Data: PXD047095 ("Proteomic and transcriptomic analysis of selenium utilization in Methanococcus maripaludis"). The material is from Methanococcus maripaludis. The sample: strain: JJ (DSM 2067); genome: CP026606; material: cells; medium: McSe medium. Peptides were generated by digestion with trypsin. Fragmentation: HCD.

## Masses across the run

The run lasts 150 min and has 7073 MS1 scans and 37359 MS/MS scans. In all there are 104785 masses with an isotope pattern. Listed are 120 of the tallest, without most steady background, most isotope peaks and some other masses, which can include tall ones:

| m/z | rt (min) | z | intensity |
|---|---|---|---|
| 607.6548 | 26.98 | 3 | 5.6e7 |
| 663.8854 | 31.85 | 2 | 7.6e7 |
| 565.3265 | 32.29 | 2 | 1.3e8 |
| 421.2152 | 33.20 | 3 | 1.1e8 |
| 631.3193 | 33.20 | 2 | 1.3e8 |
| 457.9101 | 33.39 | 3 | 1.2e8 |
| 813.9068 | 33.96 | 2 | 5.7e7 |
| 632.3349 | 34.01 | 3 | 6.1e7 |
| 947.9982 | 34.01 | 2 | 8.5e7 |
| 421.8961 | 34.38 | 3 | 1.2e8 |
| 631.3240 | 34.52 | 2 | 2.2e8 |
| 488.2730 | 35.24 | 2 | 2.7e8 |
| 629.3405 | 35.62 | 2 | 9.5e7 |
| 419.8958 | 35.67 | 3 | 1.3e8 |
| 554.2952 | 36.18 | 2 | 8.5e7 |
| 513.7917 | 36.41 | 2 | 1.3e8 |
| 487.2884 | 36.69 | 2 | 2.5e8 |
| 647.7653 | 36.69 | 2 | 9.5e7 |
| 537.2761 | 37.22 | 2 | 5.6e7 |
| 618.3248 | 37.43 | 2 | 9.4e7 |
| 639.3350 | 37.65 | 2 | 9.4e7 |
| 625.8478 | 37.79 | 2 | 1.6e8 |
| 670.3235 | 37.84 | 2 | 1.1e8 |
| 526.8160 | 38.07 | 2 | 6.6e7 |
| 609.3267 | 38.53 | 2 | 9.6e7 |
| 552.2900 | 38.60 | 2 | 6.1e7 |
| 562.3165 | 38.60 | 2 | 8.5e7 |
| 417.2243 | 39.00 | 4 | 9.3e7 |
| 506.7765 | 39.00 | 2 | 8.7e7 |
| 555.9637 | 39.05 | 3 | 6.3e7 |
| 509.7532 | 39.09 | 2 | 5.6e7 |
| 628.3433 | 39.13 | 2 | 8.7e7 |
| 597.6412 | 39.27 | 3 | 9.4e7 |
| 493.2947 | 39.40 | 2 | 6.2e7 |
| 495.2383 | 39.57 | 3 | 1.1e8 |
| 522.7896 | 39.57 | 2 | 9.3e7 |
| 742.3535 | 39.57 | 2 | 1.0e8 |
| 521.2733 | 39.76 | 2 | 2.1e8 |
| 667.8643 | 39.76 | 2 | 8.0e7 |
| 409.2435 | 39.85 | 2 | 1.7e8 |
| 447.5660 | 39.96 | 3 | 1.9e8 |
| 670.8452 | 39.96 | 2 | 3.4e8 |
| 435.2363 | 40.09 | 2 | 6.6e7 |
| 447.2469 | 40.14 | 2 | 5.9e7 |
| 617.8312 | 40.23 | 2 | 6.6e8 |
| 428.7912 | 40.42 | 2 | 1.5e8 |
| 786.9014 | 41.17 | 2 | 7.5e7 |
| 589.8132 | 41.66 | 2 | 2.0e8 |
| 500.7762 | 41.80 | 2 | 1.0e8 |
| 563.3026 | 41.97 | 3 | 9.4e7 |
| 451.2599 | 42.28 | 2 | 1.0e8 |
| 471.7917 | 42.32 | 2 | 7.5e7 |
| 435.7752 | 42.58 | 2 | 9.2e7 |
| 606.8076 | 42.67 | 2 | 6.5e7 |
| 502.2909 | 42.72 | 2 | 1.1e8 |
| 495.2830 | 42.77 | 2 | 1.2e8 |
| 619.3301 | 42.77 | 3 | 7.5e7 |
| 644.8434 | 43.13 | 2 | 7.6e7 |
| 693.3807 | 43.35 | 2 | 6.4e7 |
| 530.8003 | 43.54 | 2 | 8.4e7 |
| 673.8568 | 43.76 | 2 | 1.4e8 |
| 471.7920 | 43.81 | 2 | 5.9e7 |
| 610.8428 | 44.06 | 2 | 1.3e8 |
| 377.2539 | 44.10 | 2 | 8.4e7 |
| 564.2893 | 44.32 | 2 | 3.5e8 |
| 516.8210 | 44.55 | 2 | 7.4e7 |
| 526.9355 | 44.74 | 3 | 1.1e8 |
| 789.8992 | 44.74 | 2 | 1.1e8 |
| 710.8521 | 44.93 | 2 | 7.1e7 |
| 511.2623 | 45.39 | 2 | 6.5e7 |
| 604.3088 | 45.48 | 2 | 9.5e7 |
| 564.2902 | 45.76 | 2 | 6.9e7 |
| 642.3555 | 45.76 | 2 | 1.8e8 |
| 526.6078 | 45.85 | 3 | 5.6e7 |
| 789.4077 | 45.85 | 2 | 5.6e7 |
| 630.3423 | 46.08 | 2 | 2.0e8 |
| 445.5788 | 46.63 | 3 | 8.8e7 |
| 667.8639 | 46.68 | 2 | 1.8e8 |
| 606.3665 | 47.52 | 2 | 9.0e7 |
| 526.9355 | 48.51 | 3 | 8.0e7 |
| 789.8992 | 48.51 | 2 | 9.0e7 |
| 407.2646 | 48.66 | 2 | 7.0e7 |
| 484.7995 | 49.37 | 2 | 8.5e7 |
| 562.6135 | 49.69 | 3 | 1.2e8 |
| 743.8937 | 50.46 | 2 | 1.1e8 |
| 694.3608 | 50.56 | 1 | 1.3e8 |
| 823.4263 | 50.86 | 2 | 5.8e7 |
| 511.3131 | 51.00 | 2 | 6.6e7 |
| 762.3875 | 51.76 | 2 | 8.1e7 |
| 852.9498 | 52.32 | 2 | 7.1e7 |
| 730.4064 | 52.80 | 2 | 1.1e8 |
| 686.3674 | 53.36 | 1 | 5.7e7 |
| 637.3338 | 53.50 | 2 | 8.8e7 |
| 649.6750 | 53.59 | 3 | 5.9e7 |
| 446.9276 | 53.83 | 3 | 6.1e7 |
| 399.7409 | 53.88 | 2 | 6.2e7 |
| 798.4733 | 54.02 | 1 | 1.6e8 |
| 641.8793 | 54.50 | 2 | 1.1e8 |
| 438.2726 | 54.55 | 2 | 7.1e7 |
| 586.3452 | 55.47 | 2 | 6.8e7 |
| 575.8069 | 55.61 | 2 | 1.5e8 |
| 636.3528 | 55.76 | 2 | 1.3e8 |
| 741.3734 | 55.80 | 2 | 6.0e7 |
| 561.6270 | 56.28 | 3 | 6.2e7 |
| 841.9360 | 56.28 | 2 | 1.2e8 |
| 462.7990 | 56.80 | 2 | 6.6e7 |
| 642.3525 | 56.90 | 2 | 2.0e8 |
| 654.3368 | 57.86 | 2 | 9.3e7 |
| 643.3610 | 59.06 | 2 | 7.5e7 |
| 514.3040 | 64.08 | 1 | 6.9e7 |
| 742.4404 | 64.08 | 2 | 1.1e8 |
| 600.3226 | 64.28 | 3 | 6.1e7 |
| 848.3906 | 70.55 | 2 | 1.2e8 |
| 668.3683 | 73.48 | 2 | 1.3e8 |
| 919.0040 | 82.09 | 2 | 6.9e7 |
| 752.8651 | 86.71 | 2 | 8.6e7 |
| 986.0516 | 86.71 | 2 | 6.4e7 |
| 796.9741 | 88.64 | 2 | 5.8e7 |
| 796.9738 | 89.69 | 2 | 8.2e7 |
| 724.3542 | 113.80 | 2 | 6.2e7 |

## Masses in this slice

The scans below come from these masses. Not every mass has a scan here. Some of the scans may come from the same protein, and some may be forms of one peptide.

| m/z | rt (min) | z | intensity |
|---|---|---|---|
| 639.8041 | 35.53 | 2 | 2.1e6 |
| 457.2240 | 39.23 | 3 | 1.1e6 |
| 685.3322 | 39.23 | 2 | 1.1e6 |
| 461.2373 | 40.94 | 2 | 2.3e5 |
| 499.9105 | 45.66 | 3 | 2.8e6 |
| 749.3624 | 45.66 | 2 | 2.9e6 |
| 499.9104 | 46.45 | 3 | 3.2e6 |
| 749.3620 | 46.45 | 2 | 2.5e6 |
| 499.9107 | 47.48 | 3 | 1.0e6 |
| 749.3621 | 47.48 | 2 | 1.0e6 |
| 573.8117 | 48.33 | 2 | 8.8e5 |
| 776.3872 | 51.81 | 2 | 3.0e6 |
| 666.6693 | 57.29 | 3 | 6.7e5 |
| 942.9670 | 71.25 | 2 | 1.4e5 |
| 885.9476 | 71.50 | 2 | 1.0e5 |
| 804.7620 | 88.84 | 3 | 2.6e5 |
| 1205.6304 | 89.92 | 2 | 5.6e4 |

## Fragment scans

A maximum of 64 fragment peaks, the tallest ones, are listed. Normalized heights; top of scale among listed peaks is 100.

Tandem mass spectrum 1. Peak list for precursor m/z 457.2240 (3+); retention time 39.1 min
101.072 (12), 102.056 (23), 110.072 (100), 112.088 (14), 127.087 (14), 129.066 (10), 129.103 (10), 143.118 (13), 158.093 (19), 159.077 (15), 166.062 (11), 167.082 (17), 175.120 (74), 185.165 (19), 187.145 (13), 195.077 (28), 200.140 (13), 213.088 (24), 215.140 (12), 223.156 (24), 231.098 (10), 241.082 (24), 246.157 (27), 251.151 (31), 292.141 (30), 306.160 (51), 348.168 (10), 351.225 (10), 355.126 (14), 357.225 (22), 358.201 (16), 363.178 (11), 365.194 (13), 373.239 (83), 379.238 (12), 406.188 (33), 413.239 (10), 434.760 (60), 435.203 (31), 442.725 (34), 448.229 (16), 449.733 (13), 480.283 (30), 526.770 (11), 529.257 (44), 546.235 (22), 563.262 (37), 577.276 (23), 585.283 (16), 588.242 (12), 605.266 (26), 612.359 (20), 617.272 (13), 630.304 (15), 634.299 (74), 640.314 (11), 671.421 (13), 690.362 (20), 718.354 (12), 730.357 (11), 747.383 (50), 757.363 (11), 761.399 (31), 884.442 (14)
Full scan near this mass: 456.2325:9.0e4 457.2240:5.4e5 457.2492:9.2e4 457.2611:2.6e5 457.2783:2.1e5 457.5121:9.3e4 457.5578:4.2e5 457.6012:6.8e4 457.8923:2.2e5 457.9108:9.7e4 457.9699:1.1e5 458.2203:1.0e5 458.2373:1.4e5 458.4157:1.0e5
ID: EENLHIAQEMR
P(correct): 0.99
Fragment annotation:
101.072 12 immonium Q
102.056 23 a1
110.072 100 immonium H
112.088 14 immonium R-NH3
127.087 14 ?
129.066 10 ?
129.103 10 ?
143.118 13 ?
158.093 19 y1-NH3
159.077 15 ?
166.062 11 ?
167.082 17 ?
175.120 74 y1
185.165 19 ?
187.145 13 ?
195.077 28 ?
200.140 13 ?
213.088 24 ?
215.140 12 ?
223.156 24 int LH-CO
231.098 10 a2
241.082 24 b2-H2O
246.157 27 ?
251.151 31 int LH
292.141 30 ?
306.160 51 y2
348.168 10 ?
351.225 10 ?
355.126 14 b3-H2O
357.225 22 ?
358.201 16 ?
363.178 11 ?
365.194 13 y6-H2O(2+)
373.239 83 ?
379.238 12 ?
406.188 33 ?
413.239 10 ?
434.760 60 ?
435.203 31 y3
442.725 34 y7(2+)
448.229 16 ?
449.733 13 ?
480.283 30 ?
526.770 11 ?
529.257 44 ?
546.235 22 y4-NH3
563.262 37 y4
577.276 23 ?
585.283 16 ?
588.242 12 ?
605.266 26 b5-H2O
612.359 20 ?
617.272 13 y5-NH3
630.304 15 ?
634.299 74 y5
640.314 11 ?
671.421 13 ?
690.362 20 ?
718.354 12 b6-H2O
730.357 11 y6-NH3
747.383 50 y6
757.363 11 ?
761.399 31 ?
884.442 14 y7

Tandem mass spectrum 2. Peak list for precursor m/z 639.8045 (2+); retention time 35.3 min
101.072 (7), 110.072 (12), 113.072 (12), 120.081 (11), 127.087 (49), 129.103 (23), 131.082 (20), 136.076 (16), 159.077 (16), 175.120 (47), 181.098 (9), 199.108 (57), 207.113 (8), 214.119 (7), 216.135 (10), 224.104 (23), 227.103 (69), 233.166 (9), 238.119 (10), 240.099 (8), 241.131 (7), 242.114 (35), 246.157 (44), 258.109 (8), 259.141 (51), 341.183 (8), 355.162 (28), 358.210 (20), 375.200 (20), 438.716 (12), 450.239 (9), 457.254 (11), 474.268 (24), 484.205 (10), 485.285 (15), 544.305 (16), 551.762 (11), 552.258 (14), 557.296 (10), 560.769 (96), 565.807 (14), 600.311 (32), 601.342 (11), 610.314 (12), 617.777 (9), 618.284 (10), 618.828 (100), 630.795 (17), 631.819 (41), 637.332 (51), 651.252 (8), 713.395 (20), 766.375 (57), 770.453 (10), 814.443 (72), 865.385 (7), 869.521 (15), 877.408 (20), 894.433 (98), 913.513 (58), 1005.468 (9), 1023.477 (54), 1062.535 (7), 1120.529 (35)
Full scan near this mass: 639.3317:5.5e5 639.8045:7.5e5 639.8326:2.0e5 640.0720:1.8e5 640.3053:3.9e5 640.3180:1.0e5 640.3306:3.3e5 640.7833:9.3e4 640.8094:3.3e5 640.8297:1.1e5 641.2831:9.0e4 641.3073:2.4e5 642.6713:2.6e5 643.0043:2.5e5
ID: GTPEQEYVEAR
P(correct): 0.99
Fragment annotation:
101.072 7 immonium Q
110.072 12 ?
113.072 12 ?
120.081 11 ?
127.087 49 ?
129.103 23 ?
131.082 20 a2
136.076 16 immonium Y
159.077 16 b2
175.120 47 y1
181.098 9 int TP-H2O
199.108 57 int TP
207.113 8 ?
214.119 7 ?
216.135 10 ?
224.104 23 ?
227.103 69 int PE
233.166 9 ?
238.119 10 b3-H2O
240.099 8 int EQ-H2O
241.131 7 ?
242.114 35 ?
246.157 44 y2
258.109 8 int EQ
259.141 51 ?
341.183 8 ?
355.162 28 int PEQ
358.210 20 ?
375.200 20 y3
438.716 12 y7-H2O(2+)
450.239 9 ?
457.254 11 ?
474.268 24 y4
484.205 10 int PEQE
485.285 15 ?
544.305 16 ?
551.762 11 y9-H2O(2+)
552.258 14 y9-NH3(2+)
557.296 10 ?
560.769 96 y9(2+)
565.807 14 ?
600.311 32 ?
601.342 11 ?
610.314 12 ?
617.777 9 ?
618.284 10 ?
618.828 100 ?
630.795 17 precursor-H2O(2+)
631.819 41 ?
637.332 51 y5
651.252 8 ?
713.395 20 ?
766.375 57 y6
770.453 10 ?
814.443 72 ?
865.385 7 ?
869.521 15 ?
877.408 20 y7-NH3
894.433 98 y7
913.513 58 ?
1005.468 9 y8-H2O
1023.477 54 y8
1062.535 7 ?
1120.529 35 y9

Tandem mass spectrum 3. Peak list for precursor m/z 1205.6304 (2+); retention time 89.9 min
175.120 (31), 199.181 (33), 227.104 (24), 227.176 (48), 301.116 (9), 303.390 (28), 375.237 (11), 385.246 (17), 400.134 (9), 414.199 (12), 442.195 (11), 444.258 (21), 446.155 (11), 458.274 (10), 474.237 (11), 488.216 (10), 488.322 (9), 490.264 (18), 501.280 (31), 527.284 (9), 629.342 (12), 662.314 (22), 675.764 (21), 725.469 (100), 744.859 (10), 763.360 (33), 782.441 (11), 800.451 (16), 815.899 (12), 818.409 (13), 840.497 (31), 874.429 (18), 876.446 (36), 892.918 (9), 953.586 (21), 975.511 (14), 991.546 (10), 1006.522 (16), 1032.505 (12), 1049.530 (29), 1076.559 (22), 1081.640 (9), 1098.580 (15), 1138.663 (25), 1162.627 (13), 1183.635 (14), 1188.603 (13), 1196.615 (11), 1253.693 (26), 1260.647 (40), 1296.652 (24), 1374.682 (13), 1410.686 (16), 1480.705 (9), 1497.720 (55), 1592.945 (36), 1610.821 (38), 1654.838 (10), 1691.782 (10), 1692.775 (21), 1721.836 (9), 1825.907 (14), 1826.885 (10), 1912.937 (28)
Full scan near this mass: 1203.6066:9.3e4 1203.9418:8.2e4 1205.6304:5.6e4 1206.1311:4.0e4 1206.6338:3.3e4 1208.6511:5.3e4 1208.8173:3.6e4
ID: ILTGISSQISNGYTVLTGDDSIR
P(correct): 0.99
Fragment annotation:
175.120 31 y1
199.181 33 a2
227.104 24 ?
227.176 48 b2
301.116 9 ?
303.390 28 ?
375.237 11 y3
385.246 17 b4
400.134 9 ?
414.199 12 ?
442.195 11 ?
444.258 21 ?
446.155 11 ?
458.274 10 ?
474.237 11 ?
488.216 10 ?
488.322 9 ?
490.264 18 y4
501.280 31 ?
527.284 9 ?
629.342 12 ?
662.314 22 y6
675.764 21 ?
725.469 100 ?
744.859 10 ?
763.360 33 y7
782.441 11 b8-H2O
800.451 16 b8
815.899 12 ?
818.409 13 ?
840.497 31 ?
874.429 18 ?
876.446 36 y8
892.918 9 ?
953.586 21 ?
975.511 14 y9
991.546 10 ?
1006.522 16 ?
1032.505 12 ?
1049.530 29 ?
1076.559 22 y10
1081.640 9 ?
1098.580 15 ?
1138.663 25 ?
1162.627 13 ?
1183.635 14 ?
1188.603 13 ?
1196.615 11 precursor-H2O(2+)
1253.693 26 ?
1260.647 40 ?
1296.652 24 y12
1374.682 13 ?
1410.686 16 y13
1480.705 9 y14-NH3
1497.720 55 y14
1592.945 36 ?
1610.821 38 y15
1654.838 10 ?
1691.782 10 ?
1692.775 21 ?
1721.836 9 y16-NH3
1825.907 14 y17
1826.885 10 ?
1912.937 28 y18

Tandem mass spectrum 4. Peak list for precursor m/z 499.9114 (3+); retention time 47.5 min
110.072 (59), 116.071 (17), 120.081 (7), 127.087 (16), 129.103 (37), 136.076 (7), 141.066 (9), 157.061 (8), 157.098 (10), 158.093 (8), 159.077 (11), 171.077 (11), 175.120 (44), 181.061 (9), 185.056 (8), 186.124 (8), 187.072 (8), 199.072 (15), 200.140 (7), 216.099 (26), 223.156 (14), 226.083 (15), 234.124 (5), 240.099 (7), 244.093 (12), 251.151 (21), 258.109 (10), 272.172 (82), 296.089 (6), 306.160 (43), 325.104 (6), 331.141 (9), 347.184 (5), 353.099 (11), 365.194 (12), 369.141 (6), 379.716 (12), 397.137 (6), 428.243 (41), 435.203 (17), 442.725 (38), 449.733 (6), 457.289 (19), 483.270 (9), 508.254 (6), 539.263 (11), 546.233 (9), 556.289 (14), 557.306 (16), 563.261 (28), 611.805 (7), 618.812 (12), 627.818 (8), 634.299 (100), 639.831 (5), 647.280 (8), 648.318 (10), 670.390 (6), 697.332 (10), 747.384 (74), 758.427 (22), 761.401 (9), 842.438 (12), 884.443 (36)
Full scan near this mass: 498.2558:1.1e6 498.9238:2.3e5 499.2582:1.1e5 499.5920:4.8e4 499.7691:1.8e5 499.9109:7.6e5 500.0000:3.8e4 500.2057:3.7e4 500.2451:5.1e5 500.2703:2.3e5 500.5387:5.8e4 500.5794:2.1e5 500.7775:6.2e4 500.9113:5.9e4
Against scan 1, the neutral mass is about 128.06 Da heavier. Shared peaks include that scan's y1, y2, y3, y4, y5, y6, y7 and y7(2+).
ID: NEE(me)NLHIAQEMR
P(correct): 0.85
Fragment annotation:
110.072 59 immonium H
116.071 17 ?
120.081 7 ?
127.087 16 ?
129.103 37 ?
136.076 7 ?
141.066 9 ?
157.061 8 ?
157.098 10 ?
158.093 8 y1-NH3
159.077 11 ?
171.077 11 ?
175.120 44 y1
181.061 9 ?
185.056 8 ?
186.124 8 ?
187.072 8 ?
199.072 15 ?
200.140 7 ?
216.099 26 a2
223.156 14 int LH-CO
226.083 15 b2-H2O
234.124 5 ?
240.099 7 int E(me)N-H2O
244.093 12 b2
251.151 21 int LH
258.109 10 int E(me)N
272.172 82 ?
296.089 6 ?
306.160 43 y2
325.104 6 ?
331.141 9 ?
347.184 5 ?
353.099 11 ?
365.194 12 y6-H2O(2+)
369.141 6 b3-H2O
379.716 12 ?
397.137 6 ?
428.243 41 ?
435.203 17 y3
442.725 38 y7(2+)
449.733 6 ?
457.289 19 ?
483.270 9 ?
508.254 6 int E(me)NLH
539.263 11 ?
546.233 9 y4-NH3
556.289 14 y9(2+)
557.306 16 ?
563.261 28 y4
611.805 7 ?
618.812 12 y10-H2O(2+)
627.818 8 y10(2+)
634.299 100 y5
639.831 5 ?
647.280 8 ?
648.318 10 ?
670.390 6 ?
697.332 10 ?
747.384 74 y6
758.427 22 ?
761.401 9 ?
842.438 12 ?
884.443 36 y7

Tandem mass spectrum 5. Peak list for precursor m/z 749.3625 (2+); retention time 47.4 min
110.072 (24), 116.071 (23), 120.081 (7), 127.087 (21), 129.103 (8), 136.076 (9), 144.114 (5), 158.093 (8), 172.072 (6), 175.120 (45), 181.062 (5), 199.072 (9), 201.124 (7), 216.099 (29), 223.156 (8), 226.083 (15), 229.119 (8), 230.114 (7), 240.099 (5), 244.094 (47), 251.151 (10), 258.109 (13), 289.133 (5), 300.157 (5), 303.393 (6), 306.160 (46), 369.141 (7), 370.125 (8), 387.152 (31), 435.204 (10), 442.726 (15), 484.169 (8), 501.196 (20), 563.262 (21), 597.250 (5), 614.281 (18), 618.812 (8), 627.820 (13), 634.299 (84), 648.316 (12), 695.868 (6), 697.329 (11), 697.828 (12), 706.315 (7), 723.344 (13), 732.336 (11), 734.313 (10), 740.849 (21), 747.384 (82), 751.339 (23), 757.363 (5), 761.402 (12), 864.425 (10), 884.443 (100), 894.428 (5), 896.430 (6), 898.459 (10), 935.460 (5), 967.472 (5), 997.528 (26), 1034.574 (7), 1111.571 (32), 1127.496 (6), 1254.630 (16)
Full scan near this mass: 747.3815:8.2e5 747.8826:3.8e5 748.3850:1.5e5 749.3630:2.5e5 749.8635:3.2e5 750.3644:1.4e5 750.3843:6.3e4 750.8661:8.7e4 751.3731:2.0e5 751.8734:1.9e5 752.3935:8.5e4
Same neutral mass as scan 4, at another charge and at about the same time. Shared peaks include that scan's y2, y3, y4, y5, y6, y7, y7(2+) and y10(2+).
ID: NEE(me)NLHIAQEMR
P(correct): 0.90
Fragment annotation:
110.072 24 immonium H
116.071 23 ?
120.081 7 ?
127.087 21 ?
129.103 8 ?
136.076 9 ?
144.114 5 ?
158.093 8 y1-NH3
172.072 6 ?
175.120 45 y1
181.062 5 ?
199.072 9 ?
201.124 7 ?
216.099 29 a2
223.156 8 int LH-CO
226.083 15 b2-H2O
229.119 8 ?
230.114 7 int E(me)N-CO
240.099 5 int E(me)N-H2O
244.094 47 b2
251.151 10 int LH
258.109 13 int E(me)N
289.133 5 y2-NH3
300.157 5 ?
303.393 6 ?
306.160 46 y2
369.141 7 b3-H2O
370.125 8 b3-NH3
387.152 31 b3
435.204 10 y3
442.726 15 y7(2+)
484.169 8 b4-NH3
501.196 20 b4
563.262 21 y4
597.250 5 b5-NH3
614.281 18 b5
618.812 8 y10-H2O(2+)
627.820 13 y10(2+)
634.299 84 y5
648.316 12 ?
695.868 6 ?
697.329 11 ?
697.828 12 ?
706.315 7 ?
723.344 13 a6
732.336 11 ?
734.313 10 b6-NH3
740.849 21 precursor-NH3(2+)
747.384 82 y6
751.339 23 b6
757.363 5 ?
761.402 12 ?
864.425 10 b7
884.443 100 y7
894.428 5 ?
896.430 6 ?
898.459 10 ?
935.460 5 b8
967.472 5 ?
997.528 26 y8
1034.574 7 ?
1111.571 32 y9
1127.496 6 ?
1254.630 16 y10

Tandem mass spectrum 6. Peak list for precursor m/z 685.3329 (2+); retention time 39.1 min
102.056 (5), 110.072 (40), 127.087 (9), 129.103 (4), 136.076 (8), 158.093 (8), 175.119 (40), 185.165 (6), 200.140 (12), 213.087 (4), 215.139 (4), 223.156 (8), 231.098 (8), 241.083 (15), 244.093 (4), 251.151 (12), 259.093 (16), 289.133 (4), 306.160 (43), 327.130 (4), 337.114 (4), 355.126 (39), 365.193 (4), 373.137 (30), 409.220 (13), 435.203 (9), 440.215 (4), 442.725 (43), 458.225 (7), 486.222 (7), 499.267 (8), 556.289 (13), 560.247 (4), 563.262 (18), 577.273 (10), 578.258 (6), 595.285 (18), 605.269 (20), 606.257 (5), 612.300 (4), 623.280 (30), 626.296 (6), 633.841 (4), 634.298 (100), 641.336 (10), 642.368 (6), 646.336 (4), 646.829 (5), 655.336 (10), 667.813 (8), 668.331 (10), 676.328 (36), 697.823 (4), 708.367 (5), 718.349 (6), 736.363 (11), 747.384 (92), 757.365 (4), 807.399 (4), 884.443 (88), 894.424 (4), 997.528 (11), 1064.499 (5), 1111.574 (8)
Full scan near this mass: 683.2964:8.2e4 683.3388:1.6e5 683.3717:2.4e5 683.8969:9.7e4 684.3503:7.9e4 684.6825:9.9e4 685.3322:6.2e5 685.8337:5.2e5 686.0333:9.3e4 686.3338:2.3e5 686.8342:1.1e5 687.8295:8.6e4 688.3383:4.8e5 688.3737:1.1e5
Same neutral mass as scan 1, in a different charge state and at about the same time. Shared peaks include that scan's y1, y2, y3, y4, y5, y6, y7 and y7(2+).
ID: EENLHIAQEMR
P(correct): 0.99
Fragment annotation:
102.056 5 a1
110.072 40 immonium H
127.087 9 ?
129.103 4 ?
136.076 8 ?
158.093 8 y1-NH3
175.119 40 y1
185.165 6 ?
200.140 12 ?
213.087 4 ?
215.139 4 ?
223.156 8 int LH-CO
231.098 8 a2
241.083 15 b2-H2O
244.093 4 int EN
251.151 12 int LH
259.093 16 b2
289.133 4 y2-NH3
306.160 43 y2
327.130 4 ?
337.114 4 ?
355.126 39 b3-H2O
365.193 4 y6-H2O(2+)
373.137 30 b3
409.220 13 ?
435.203 9 y3
440.215 4 ?
442.725 43 y7(2+)
458.225 7 a4
486.222 7 b4
499.267 8 y8(2+)
556.289 13 y9(2+)
560.247 4 ?
563.262 18 y4
577.273 10 ?
578.258 6 ?
595.285 18 a5
605.269 20 b5-H2O
606.257 5 b5-NH3
612.300 4 y10-NH3(2+)
623.280 30 b5
626.296 6 ?
633.841 4 ?
634.298 100 y5
641.336 10 ?
642.368 6 ?
646.336 4 ?
646.829 5 ?
655.336 10 ?
667.813 8 ?
668.331 10 ?
676.328 36 precursor-H2O(2+)
697.823 4 ?
708.367 5 a6
718.349 6 b6-H2O
736.363 11 b6
747.384 92 y6
757.365 4 ?
807.399 4 b7
884.443 88 y7
894.424 4 ?
997.528 11 y8
1064.499 5 b9
1111.574 8 y9

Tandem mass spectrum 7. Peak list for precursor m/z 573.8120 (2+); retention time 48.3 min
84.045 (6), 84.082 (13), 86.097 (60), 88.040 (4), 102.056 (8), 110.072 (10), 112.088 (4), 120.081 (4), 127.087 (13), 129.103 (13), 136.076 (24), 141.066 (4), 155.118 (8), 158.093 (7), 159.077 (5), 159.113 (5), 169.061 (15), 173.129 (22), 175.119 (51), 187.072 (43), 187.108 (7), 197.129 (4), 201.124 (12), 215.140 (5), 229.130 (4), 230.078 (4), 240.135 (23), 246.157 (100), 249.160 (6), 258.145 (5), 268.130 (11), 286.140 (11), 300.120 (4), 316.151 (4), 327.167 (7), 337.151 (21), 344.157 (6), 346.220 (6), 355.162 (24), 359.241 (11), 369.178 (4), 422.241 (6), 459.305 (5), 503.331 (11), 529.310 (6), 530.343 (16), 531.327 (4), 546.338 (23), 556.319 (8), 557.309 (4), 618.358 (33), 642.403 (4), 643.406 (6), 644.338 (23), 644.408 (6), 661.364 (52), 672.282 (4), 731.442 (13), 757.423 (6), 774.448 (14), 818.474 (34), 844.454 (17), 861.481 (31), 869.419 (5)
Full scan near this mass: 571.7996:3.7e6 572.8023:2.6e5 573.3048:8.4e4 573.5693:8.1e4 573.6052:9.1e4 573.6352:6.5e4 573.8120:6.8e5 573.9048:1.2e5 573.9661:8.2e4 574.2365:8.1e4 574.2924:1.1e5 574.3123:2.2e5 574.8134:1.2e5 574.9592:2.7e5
ID: EGVSIDSIK(carb)R
P(correct): 0.90
Fragment annotation:
84.045 6 immonium E-H2O
84.082 13 ?
86.097 60 immonium L/I
88.040 4 immonium D
102.056 8 a1
110.072 10 ?
112.088 4 immonium R-NH3
120.081 4 ?
127.087 13 ?
129.103 13 ?
136.076 24 ?
141.066 4 ?
155.118 8 ?
158.093 7 y1-NH3
159.077 5 a2
159.113 5 int VS-CO
169.061 15 b2-H2O
173.129 22 int SI-CO
175.119 51 y1
187.072 43 b2
187.108 7 int VS
197.129 4 ?
201.124 12 int SI
215.140 5 ?
229.130 4 ?
230.078 4 ?
240.135 23 ?
246.157 100 ?
249.160 6 ?
258.145 5 a3
268.130 11 b3-H2O
286.140 11 b3
300.120 4 ?
316.151 4 int SID
327.167 7 ?
337.151 21 ?
344.157 6 ?
346.220 6 y2
355.162 24 b4-H2O
359.241 11 ?
369.178 4 ?
422.241 6 y7-H2O(2+)
459.305 5 y3
503.331 11 ?
529.310 6 y4-NH3
530.343 16 ?
531.327 4 ?
546.338 23 y4
556.319 8 ?
557.309 4 ?
618.358 33 ?
642.403 4 ?
643.406 6 ?
644.338 23 y5-NH3
644.408 6 ?
661.364 52 y5
672.282 4 ?
731.442 13 ?
757.423 6 y6-NH3
774.448 14 y6
818.474 34 ?
844.454 17 y7-NH3
861.481 31 y7
869.419 5 ?

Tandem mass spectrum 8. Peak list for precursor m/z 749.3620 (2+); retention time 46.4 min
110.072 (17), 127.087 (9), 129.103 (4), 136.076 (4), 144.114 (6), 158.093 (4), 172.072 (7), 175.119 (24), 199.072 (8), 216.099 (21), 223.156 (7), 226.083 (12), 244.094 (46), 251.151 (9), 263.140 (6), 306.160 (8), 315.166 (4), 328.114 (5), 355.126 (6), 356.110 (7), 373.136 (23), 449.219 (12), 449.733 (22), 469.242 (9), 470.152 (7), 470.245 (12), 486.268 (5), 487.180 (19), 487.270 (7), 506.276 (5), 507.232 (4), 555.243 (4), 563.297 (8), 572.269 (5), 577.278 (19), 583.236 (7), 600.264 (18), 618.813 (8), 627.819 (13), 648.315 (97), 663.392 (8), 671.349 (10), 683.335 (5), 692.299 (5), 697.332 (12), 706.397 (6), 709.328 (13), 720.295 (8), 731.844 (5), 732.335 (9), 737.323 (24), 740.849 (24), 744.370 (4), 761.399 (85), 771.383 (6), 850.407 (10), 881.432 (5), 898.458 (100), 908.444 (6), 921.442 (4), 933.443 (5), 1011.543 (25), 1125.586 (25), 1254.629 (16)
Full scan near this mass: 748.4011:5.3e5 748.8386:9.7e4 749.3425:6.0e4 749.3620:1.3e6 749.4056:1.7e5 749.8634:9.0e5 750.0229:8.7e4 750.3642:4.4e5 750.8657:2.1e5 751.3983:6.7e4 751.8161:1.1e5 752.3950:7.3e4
Same precursor as scan 5. A modification may sit on another residue here, which would move the fragments between the two sites. Recurring here: scan 5's b2, y1, y2, y10 and y10(2+).
ID: NEENLHIAQE(me)MR
P(correct): 0.90
Fragment annotation:
110.072 17 immonium H
127.087 9 ?
129.103 4 ?
136.076 4 ?
144.114 6 ?
158.093 4 y1-NH3
172.072 7 ?
175.119 24 y1
199.072 8 ?
216.099 21 a2
223.156 7 int LH-CO
226.083 12 b2-H2O
244.094 46 b2
251.151 9 int LH
263.140 6 ?
306.160 8 y2
315.166 4 ?
328.114 5 ?
355.126 6 b3-H2O
356.110 7 b3-NH3
373.136 23 b3
449.219 12 y3
449.733 22 y7(2+)
469.242 9 ?
470.152 7 b4-NH3
470.245 12 ?
486.268 5 ?
487.180 19 b4
487.270 7 ?
506.276 5 y8(2+)
507.232 4 ?
555.243 4 ?
563.297 8 y9(2+)
572.269 5 a5
577.278 19 y4
583.236 7 b5-NH3
600.264 18 b5
618.813 8 y10-H2O(2+)
627.819 13 y10(2+)
648.315 97 y5
663.392 8 ?
671.349 10 ?
683.335 5 y11-H2O(2+)
692.299 5 ?
697.332 12 ?
706.397 6 ?
709.328 13 a6
720.295 8 b6-NH3
731.844 5 ?
732.335 9 ?
737.323 24 b6
740.849 24 precursor-NH3(2+)
744.370 4 y6-NH3
761.399 85 y6
771.383 6 ?
850.407 10 b7
881.432 5 y7-NH3
898.458 100 y7
908.444 6 ?
921.442 4 b8
933.443 5 ?
1011.543 25 y8
1125.586 25 y9
1254.629 16 y10

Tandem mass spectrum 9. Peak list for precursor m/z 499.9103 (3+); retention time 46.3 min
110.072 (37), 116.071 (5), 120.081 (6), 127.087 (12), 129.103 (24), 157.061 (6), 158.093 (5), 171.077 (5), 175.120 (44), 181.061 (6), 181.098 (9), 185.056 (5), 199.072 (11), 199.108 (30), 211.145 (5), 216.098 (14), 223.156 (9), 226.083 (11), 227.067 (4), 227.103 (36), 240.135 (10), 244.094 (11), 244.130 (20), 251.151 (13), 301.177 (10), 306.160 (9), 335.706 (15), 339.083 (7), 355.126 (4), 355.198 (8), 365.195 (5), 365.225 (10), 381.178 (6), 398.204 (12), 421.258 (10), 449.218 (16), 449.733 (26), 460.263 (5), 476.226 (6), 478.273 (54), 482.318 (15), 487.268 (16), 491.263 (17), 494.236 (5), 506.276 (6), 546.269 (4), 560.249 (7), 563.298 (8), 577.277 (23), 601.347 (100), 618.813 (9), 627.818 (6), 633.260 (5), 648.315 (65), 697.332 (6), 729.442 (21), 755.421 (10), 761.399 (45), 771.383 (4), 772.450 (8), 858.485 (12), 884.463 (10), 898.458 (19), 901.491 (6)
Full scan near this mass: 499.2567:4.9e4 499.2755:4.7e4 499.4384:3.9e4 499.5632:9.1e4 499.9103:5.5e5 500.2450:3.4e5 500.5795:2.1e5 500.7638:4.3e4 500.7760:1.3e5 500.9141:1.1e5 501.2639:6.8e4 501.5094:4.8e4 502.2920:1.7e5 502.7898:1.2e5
The same neutral mass as scan 8, at another charge and at about the same time. Shared peaks include scan 8's y4, y5, y6, y7, y7(2+), y8(2+), y9(2+) and y10(2+).
ID: NEENLHIAQE(me)MR
P(correct): 0.90
Fragment annotation:
110.072 37 immonium H
116.071 5 ?
120.081 6 ?
127.087 12 ?
129.103 24 ?
157.061 6 ?
158.093 5 y1-NH3
171.077 5 ?
175.120 44 y1
181.061 6 ?
181.098 9 ?
185.056 5 ?
199.072 11 ?
199.108 30 ?
211.145 5 ?
216.098 14 a2
223.156 9 ?
226.083 11 b2-H2O
227.067 4 b2-NH3
227.103 36 ?
240.135 10 ?
244.094 11 b2
244.130 20 ?
251.151 13 ?
301.177 10 ?
306.160 9 y2
335.706 15 ?
339.083 7 ?
355.126 4 b3-H2O
355.198 8 ?
365.195 5 int NLH
365.225 10 ?
381.178 6 ?
398.204 12 ?
421.258 10 ?
449.218 16 y3
449.733 26 y7(2+)
460.263 5 ?
476.226 6 ?
478.273 54 ?
482.318 15 ?
487.268 16 ?
491.263 17 ?
494.236 5 precursor-NH3(3+)
506.276 6 y8(2+)
546.269 4 ?
560.249 7 y4-NH3
563.298 8 y9(2+)
577.277 23 y4
601.347 100 ?
618.813 9 y10-H2O(2+)
627.818 6 y10(2+)
633.260 5 ?
648.315 65 y5
697.332 6 ?
729.442 21 ?
755.421 10 ?
761.399 45 y6
771.383 4 ?
772.450 8 ?
858.485 12 ?
884.463 10 ?
898.458 19 y7
901.491 6 ?

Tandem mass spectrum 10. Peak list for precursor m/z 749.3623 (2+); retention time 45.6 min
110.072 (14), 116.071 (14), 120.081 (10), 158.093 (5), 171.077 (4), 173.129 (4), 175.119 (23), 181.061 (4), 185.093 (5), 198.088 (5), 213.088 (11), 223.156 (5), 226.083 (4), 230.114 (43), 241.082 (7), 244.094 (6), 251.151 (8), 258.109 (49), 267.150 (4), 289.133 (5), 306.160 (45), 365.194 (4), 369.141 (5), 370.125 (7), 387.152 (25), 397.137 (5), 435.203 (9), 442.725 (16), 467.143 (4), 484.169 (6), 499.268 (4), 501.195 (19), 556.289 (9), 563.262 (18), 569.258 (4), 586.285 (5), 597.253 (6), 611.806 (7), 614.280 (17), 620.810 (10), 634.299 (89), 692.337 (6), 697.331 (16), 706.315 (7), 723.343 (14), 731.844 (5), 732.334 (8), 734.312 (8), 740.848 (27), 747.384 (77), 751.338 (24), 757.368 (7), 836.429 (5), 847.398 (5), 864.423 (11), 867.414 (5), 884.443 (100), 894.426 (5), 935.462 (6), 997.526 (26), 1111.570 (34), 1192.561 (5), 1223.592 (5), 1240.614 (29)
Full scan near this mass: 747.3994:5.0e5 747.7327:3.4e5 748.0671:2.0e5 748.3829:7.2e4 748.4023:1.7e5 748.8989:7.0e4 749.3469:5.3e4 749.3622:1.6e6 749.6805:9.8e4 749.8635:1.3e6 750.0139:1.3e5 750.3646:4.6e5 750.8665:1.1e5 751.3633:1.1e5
The same precursor as scan 5, but 2 min earlier. A modification may sit on another residue here, which would move the fragments between the two sites. Shared peaks include scan 5's y3, y4, y5, y6, y7, y7(2+), y8 and y9.
ID: NE(me)ENLHIAQEMR
P(correct): 0.90
Fragment annotation:
110.072 14 immonium H
116.071 14 ?
120.081 10 ?
158.093 5 y1-NH3
171.077 4 ?
173.129 4 ?
175.119 23 y1
181.061 4 ?
185.093 5 ?
198.088 5 ?
213.088 11 ?
223.156 5 int LH-CO
226.083 4 int EN-H2O
230.114 43 a2
241.082 7 b2-NH3
244.094 6 int EN
251.151 8 int LH
258.109 49 b2
267.150 4 ?
289.133 5 y2-NH3
306.160 45 y2
365.194 4 y6-H2O(2+)
369.141 5 b3-H2O
370.125 7 b3-NH3
387.152 25 b3
397.137 5 ?
435.203 9 y3
442.725 16 y7(2+)
467.143 4 ?
484.169 6 b4-NH3
499.268 4 y8(2+)
501.195 19 b4
556.289 9 y9(2+)
563.262 18 y4
569.258 4 ?
586.285 5 a5
597.253 6 b5-NH3
611.806 7 y10-H2O(2+)
614.280 17 b5
620.810 10 y10(2+)
634.299 89 y5
692.337 6 y11(2+)
697.331 16 ?
706.315 7 ?
723.343 14 a6
731.844 5 ?
732.334 8 ?
734.312 8 b6-NH3
740.848 27 precursor-NH3(2+)
747.384 77 y6
751.338 24 b6
757.368 7 ?
836.429 5 a7
847.398 5 b7-NH3
864.423 11 b7
867.414 5 y7-NH3
884.443 100 y7
894.426 5 ?
935.462 6 b8
997.526 26 y8
1111.570 34 y9
1192.561 5 b10
1223.592 5 y10-NH3
1240.614 29 y10

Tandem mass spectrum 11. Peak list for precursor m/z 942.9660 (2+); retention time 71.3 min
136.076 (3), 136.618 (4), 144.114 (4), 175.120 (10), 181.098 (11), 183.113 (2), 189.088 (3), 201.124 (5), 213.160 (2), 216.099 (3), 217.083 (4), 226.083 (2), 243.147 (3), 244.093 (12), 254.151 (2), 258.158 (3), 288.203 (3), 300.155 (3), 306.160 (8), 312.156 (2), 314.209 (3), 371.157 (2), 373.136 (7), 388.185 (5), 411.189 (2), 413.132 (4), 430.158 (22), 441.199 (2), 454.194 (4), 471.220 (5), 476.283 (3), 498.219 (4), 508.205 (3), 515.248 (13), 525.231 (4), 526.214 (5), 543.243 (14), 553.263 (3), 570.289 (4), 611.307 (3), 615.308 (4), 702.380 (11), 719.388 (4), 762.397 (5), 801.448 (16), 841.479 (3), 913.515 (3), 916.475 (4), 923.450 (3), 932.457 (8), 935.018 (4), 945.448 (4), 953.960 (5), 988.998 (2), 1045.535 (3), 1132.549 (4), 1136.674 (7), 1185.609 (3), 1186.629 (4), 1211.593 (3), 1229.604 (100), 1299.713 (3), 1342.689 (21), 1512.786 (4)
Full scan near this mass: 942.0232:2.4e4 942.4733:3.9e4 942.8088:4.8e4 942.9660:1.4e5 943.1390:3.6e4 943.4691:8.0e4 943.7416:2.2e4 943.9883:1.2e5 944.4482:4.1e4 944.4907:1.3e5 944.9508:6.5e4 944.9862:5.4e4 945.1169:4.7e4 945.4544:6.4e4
ID: NEEGIIPSEDVPELTSR
P(correct): 0.99
Fragment annotation:
136.076 3 ?
136.618 4 ?
144.114 4 ?
175.120 10 y1
181.098 11 ?
183.113 2 ?
189.088 3 int TS
201.124 5 ?
213.160 2 ?
216.099 3 a2
217.083 4 int SE
226.083 2 b2-H2O
243.147 3 ?
244.093 12 b2
254.151 2 ?
258.158 3 ?
288.203 3 ?
300.155 3 int EGI
306.160 8 ?
312.156 2 int DVP
314.209 3 ?
371.157 2 ?
373.136 7 b3
388.185 5 ?
411.189 2 ?
413.132 4 b4-NH3
430.158 22 b4
441.199 2 int EDVP
454.194 4 ?
471.220 5 ?
476.283 3 y4
498.219 4 ?
508.205 3 ?
515.248 13 a5
525.231 4 b5-H2O
526.214 5 b5-NH3
543.243 14 b5
553.263 3 ?
570.289 4 ?
611.307 3 ?
615.308 4 y11(2+)
702.380 11 y6
719.388 4 y13-H2O(2+)
762.397 5 ?
801.448 16 y7
841.479 3 ?
913.515 3 ?
916.475 4 y8
923.450 3 ?
932.457 8 ?
935.018 4 ?
945.448 4 ?
953.960 5 ?
988.998 2 ?
1045.535 3 ?
1132.549 4 y10
1136.674 7 ?
1185.609 3 ?
1186.629 4 ?
1211.593 3 y11-H2O
1229.604 100 y11
1299.713 3 ?
1342.689 21 y12
1512.786 4 y14

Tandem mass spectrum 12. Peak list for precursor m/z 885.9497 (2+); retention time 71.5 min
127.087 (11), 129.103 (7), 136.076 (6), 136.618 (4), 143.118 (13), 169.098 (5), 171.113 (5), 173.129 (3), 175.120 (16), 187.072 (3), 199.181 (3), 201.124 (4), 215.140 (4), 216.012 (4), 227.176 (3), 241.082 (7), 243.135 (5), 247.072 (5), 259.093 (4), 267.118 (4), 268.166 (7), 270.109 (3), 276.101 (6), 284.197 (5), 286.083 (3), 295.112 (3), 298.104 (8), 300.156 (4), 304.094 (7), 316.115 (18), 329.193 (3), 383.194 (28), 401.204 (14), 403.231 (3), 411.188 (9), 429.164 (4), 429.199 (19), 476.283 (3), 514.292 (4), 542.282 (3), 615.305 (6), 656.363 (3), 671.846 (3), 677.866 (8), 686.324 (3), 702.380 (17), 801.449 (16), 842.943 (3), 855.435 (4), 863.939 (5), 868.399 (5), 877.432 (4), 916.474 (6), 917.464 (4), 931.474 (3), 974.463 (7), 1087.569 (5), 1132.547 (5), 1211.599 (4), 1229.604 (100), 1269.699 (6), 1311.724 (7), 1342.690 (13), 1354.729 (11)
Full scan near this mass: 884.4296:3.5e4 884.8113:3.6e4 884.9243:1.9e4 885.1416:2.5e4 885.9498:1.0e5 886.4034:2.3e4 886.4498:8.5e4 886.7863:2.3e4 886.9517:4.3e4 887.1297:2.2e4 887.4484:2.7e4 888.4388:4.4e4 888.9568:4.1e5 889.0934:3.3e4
Against scan 11, this peptide measures about 114.03 Da lighter. The peaks in common include that scan's y4, y6, y7, y8, y10, y11, y11(2+) and y12. Shifted by that mass: scan 11's b5 to 429.199 (b4 here).
ID: EEGIIPSEDVPELTSR
P(correct): 0.90
Fragment annotation:
127.087 11 ?
129.103 7 ?
136.076 6 ?
136.618 4 ?
143.118 13 int GI-CO
169.098 5 ?
171.113 5 int GI
173.129 3 ?
175.120 16 y1
187.072 3 int EG
199.181 3 int II-CO
201.124 4 ?
215.140 4 int LT
216.012 4 ?
227.176 3 int II
241.082 7 b2-H2O
243.135 5 int EL
247.072 5 ?
259.093 4 b2
267.118 4 ?
268.166 7 ?
270.109 3 ?
276.101 6 ?
284.197 5 int GII
286.083 3 ?
295.112 3 ?
298.104 8 b3-H2O
300.156 4 int EGI
304.094 7 ?
316.115 18 b3
329.193 3 ?
383.194 28 ?
401.204 14 a4
403.231 3 ?
411.188 9 b4-H2O
429.164 4 int PSED
429.199 19 b4
476.283 3 y4
514.292 4 a5
542.282 3 b5
615.305 6 y11(2+)
656.363 3 ?
671.846 3 y12(2+)
677.866 8 ?
686.324 3 ?
702.380 17 y6
801.449 16 y7
842.943 3 ?
855.435 4 ?
863.939 5 ?
868.399 5 ?
877.432 4 precursor-NH3(2+)
916.474 6 y8
917.464 4 ?
931.474 3 ?
974.463 7 ?
1087.569 5 ?
1132.547 5 y10
1211.599 4 y11-H2O
1229.604 100 y11
1269.699 6 ?
1311.724 7 ?
1342.690 13 y12
1354.729 11 ?

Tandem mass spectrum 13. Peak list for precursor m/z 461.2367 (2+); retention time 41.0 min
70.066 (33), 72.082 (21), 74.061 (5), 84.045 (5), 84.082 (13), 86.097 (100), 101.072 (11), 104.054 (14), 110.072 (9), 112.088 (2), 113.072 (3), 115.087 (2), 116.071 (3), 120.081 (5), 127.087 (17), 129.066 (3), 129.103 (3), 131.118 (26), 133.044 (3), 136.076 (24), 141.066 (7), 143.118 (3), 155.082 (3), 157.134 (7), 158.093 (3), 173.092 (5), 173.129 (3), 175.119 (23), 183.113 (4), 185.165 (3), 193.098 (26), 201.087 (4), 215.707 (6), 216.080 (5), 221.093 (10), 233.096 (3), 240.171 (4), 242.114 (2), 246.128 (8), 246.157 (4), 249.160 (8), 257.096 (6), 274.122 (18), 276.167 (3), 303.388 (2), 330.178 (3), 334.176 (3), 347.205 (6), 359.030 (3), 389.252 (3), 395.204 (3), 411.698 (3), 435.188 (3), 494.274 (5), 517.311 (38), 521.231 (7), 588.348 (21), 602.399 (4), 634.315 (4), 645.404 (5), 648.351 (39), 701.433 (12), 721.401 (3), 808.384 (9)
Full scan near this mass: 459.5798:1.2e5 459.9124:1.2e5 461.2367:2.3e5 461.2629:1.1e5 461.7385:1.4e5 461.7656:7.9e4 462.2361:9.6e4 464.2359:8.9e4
ID: LC(cam)MGIATR
P(correct): 0.99
Fragment annotation:
70.066 33 ?
72.082 21 ?
74.061 5 immonium T
84.045 5 ?
84.082 13 ?
86.097 100 immonium L/I
101.072 11 ?
104.054 14 immonium M
110.072 9 ?
112.088 2 immonium R-NH3
113.072 3 ?
115.087 2 ?
116.071 3 ?
120.081 5 ?
127.087 17 ?
129.066 3 ?
129.103 3 ?
131.118 26 ?
133.044 3 immonium C(cam)
136.076 24 ?
141.066 7 ?
143.118 3 ?
155.082 3 int AT-H2O
157.134 7 ?
158.093 3 y1-NH3
173.092 5 int AT
173.129 3 ?
175.119 23 y1
183.113 4 ?
185.165 3 ?
193.098 26 ?
201.087 4 ?
215.707 6 ?
216.080 5 ?
221.093 10 ?
233.096 3 ?
240.171 4 ?
242.114 2 ?
246.128 8 a2
246.157 4 ?
249.160 8 ?
257.096 6 ?
274.122 18 b2
276.167 3 y2
303.388 2 ?
330.178 3 y3-NH3
334.176 3 ?
347.205 6 y3
359.030 3 ?
389.252 3 ?
395.204 3 ?
411.698 3 ?
435.188 3 ?
494.274 5 ?
517.311 38 y5
521.231 7 ?
588.348 21 ?
602.399 4 ?
634.315 4 ?
645.404 5 ?
648.351 39 y6
701.433 12 ?
721.401 3 ?
808.384 9 y7

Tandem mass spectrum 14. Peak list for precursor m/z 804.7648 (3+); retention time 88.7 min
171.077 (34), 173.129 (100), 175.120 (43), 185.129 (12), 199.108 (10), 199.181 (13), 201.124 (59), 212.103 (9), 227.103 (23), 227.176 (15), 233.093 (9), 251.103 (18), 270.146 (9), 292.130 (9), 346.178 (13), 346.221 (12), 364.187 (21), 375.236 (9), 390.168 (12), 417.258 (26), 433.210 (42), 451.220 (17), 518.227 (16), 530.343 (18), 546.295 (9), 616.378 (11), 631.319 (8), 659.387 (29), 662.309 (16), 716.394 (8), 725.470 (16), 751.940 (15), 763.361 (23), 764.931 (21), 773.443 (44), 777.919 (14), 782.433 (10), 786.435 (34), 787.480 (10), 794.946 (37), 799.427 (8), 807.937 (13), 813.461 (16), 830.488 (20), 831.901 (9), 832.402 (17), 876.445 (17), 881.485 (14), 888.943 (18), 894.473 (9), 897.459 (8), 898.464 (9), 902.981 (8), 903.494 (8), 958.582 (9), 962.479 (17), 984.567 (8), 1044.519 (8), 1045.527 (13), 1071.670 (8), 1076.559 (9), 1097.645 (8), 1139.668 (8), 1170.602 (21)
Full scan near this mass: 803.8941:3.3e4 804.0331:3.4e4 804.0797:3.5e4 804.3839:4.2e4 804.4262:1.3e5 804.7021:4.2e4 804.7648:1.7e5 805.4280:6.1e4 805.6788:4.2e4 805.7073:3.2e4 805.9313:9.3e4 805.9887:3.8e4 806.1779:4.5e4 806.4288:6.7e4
ID: ILTGISSQISNGYTVLTGDDSIR isolated at M+2
P(correct): 0.80
Competing matches: ILTGISSQISN(deam)GYTVLTGDDSIR isolated at M+1 - 0.10
Fragment annotation, assuming the first:
171.077 34 ?
173.129 100 ?
175.120 43 y1
185.129 12 ?
199.108 10 ?
199.181 13 a2
201.124 59 ?
212.103 9 ?
227.103 23 ?
227.176 15 b2
233.093 9 ?
251.103 18 ?
270.146 9 ?
292.130 9 ?
346.178 13 ?
346.221 12 ?
364.187 21 ?
375.236 9 y3
390.168 12 ?
417.258 26 ?
433.210 42 ?
451.220 17 ?
518.227 16 ?
530.343 18 ?
546.295 9 ?
616.378 11 ?
631.319 8 ?
659.387 29 ?
662.309 16 y6
716.394 8 ?
725.470 16 ?
751.940 15 ?
763.361 23 y7
764.931 21 ?
773.443 44 ?
777.919 14 ?
782.433 10 ?
786.435 34 ?
787.480 10 ?
794.946 37 ?
799.427 8 ?
807.937 13 ?
813.461 16 ?
830.488 20 ?
831.901 9 ?
832.402 17 ?
876.445 17 y8
881.485 14 ?
888.943 18 ?
894.473 9 ?
897.459 8 ?
898.464 9 ?
902.981 8 ?
903.494 8 ?
958.582 9 ?
962.479 17 ?
984.567 8 ?
1044.519 8 ?
1045.527 13 ?
1071.670 8 ?
1076.559 9 y10
1097.645 8 ?
1139.668 8 ?
1170.602 21 ?

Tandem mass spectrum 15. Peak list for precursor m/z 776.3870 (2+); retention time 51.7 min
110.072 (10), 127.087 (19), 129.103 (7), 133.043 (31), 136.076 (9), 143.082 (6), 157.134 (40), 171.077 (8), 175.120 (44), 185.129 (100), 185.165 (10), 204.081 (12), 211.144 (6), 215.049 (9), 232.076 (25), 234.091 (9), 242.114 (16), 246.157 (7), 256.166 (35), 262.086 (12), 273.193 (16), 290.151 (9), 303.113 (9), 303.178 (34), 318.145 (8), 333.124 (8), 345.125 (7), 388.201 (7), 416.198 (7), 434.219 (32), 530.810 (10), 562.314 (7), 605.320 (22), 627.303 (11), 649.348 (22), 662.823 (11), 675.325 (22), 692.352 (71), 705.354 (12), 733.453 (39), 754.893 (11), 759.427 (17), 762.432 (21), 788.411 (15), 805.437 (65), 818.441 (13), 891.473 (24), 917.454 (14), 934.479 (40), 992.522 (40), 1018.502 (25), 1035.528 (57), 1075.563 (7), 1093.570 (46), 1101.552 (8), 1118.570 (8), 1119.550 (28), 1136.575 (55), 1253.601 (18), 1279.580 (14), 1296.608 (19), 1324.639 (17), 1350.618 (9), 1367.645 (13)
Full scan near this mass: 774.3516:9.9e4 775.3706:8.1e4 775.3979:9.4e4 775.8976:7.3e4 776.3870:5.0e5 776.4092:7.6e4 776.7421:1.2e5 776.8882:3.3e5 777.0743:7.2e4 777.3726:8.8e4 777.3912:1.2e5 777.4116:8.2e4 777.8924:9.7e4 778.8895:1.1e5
ID: LAAC(cam)TAE(cam)LSKM(ox)GAR
P(correct): 0.40
Competing matches: LAAC(cam)TAELSK(cam)M(ox)GAR - 0.30
Fragment annotation, assuming the first:
110.072 10 ?
127.087 19 ?
129.103 7 ?
133.043 31 immonium C(cam)
136.076 9 ?
143.082 6 ?
157.134 40 a2
171.077 8 ?
175.120 44 y1
185.129 100 b2
185.165 10 ?
204.081 12 ?
211.144 6 ?
215.049 9 ?
232.076 25 ?
234.091 9 ?
242.114 16 ?
246.157 7 y2
256.166 35 b3
262.086 12 ?
273.193 16 ?
290.151 9 ?
303.113 9 int AAC(cam)
303.178 34 y3
318.145 8 ?
333.124 8 int AC(cam)T
345.125 7 ?
388.201 7 a4
416.198 7 b4
434.219 32 ?
530.810 10 ?
562.314 7 ?
605.320 22 ?
627.303 11 ?
649.348 22 ?
662.823 11 ?
675.325 22 y12-H2O(2+)
692.352 71 ?
705.354 12 ?
733.453 39 ?
754.893 11 ?
759.427 17 ?
762.432 21 ?
788.411 15 ?
805.437 65 ?
818.441 13 ?
891.473 24 ?
917.454 14 ?
934.479 40 ?
992.522 40 ?
1018.502 25 y9-NH3
1035.528 57 y9
1075.563 7 ?
1093.570 46 ?
1101.552 8 ?
1118.570 8 y10-H2O
1119.550 28 y10-NH3
1136.575 55 y10
1253.601 18 ?
1279.580 14 y11-NH3
1296.608 19 y11
1324.639 17 ?
1350.618 9 y12-NH3
1367.645 13 y12

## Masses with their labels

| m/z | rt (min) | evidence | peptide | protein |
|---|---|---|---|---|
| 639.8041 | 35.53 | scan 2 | GTPEQEYVEAR | Translin (A0A8T4H6U3) |
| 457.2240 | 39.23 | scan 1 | EENLHIAQEMR | F420-non-reducing hydrogenase small subunit (A0A7J9S1I0) |
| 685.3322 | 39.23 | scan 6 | EENLHIAQEMR | F420-non-reducing hydrogenase small subunit (A0A7J9S1I0) |
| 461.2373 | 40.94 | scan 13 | LC(cam)MGIATR | F420-non-reducing hydrogenase small subunit (A0A7J9S1I0) |
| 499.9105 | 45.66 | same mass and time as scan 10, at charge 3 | NE(me)ENLHIAQEMR | F420-non-reducing hydrogenase small subunit (A0A7J9S1I0) |
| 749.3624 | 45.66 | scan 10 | NE(me)ENLHIAQEMR | F420-non-reducing hydrogenase small subunit (A0A7J9S1I0) |
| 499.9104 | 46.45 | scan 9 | NEENLHIAQE(me)MR | F420-non-reducing hydrogenase small subunit (A0A7J9S1I0) |
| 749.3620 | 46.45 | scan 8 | NEENLHIAQE(me)MR | F420-non-reducing hydrogenase small subunit (A0A7J9S1I0) |
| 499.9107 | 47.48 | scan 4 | NEE(me)NLHIAQEMR | F420-non-reducing hydrogenase small subunit (A0A7J9S1I0) |
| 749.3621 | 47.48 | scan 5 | NEE(me)NLHIAQEMR | F420-non-reducing hydrogenase small subunit (A0A7J9S1I0) |
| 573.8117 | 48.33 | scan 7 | EGVSIDSIK(carb)R | F420-non-reducing hydrogenase small subunit (A0A7J9S1I0) |
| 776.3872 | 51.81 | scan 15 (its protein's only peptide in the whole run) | LAAC(cam)TAE(cam)LSKM(ox)GAR (only a guess) | aroA, if the peptide is right (rests on one peptide) |
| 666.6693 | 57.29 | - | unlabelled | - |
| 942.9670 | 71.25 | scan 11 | NEEGIIPSEDVPELTSR | F420-non-reducing hydrogenase small subunit (A0A7J9S1I0) |
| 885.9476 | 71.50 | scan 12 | EEGIIPSEDVPELTSR | F420-non-reducing hydrogenase small subunit (A0A7J9S1I0) |
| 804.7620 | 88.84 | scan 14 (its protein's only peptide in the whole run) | ILTGISSQISNGYTVLTGDDSIR isolated at M+2 (uncertain) | aroA (rests on one peptide) |
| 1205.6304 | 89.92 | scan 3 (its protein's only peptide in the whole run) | ILTGISSQISNGYTVLTGDDSIR | aroA (rests on one peptide) |

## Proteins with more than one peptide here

- Scans 1, 4, 5, 6, 7, 8, 9, 10, 11, 12 and 13: 6 peptides of F420-non-reducing hydrogenase small subunit (H0S71_00625, A0A7J9S1I0). These scans cover residues 62-73, 116-132, 187-196 and 214-221 of its 300 residues.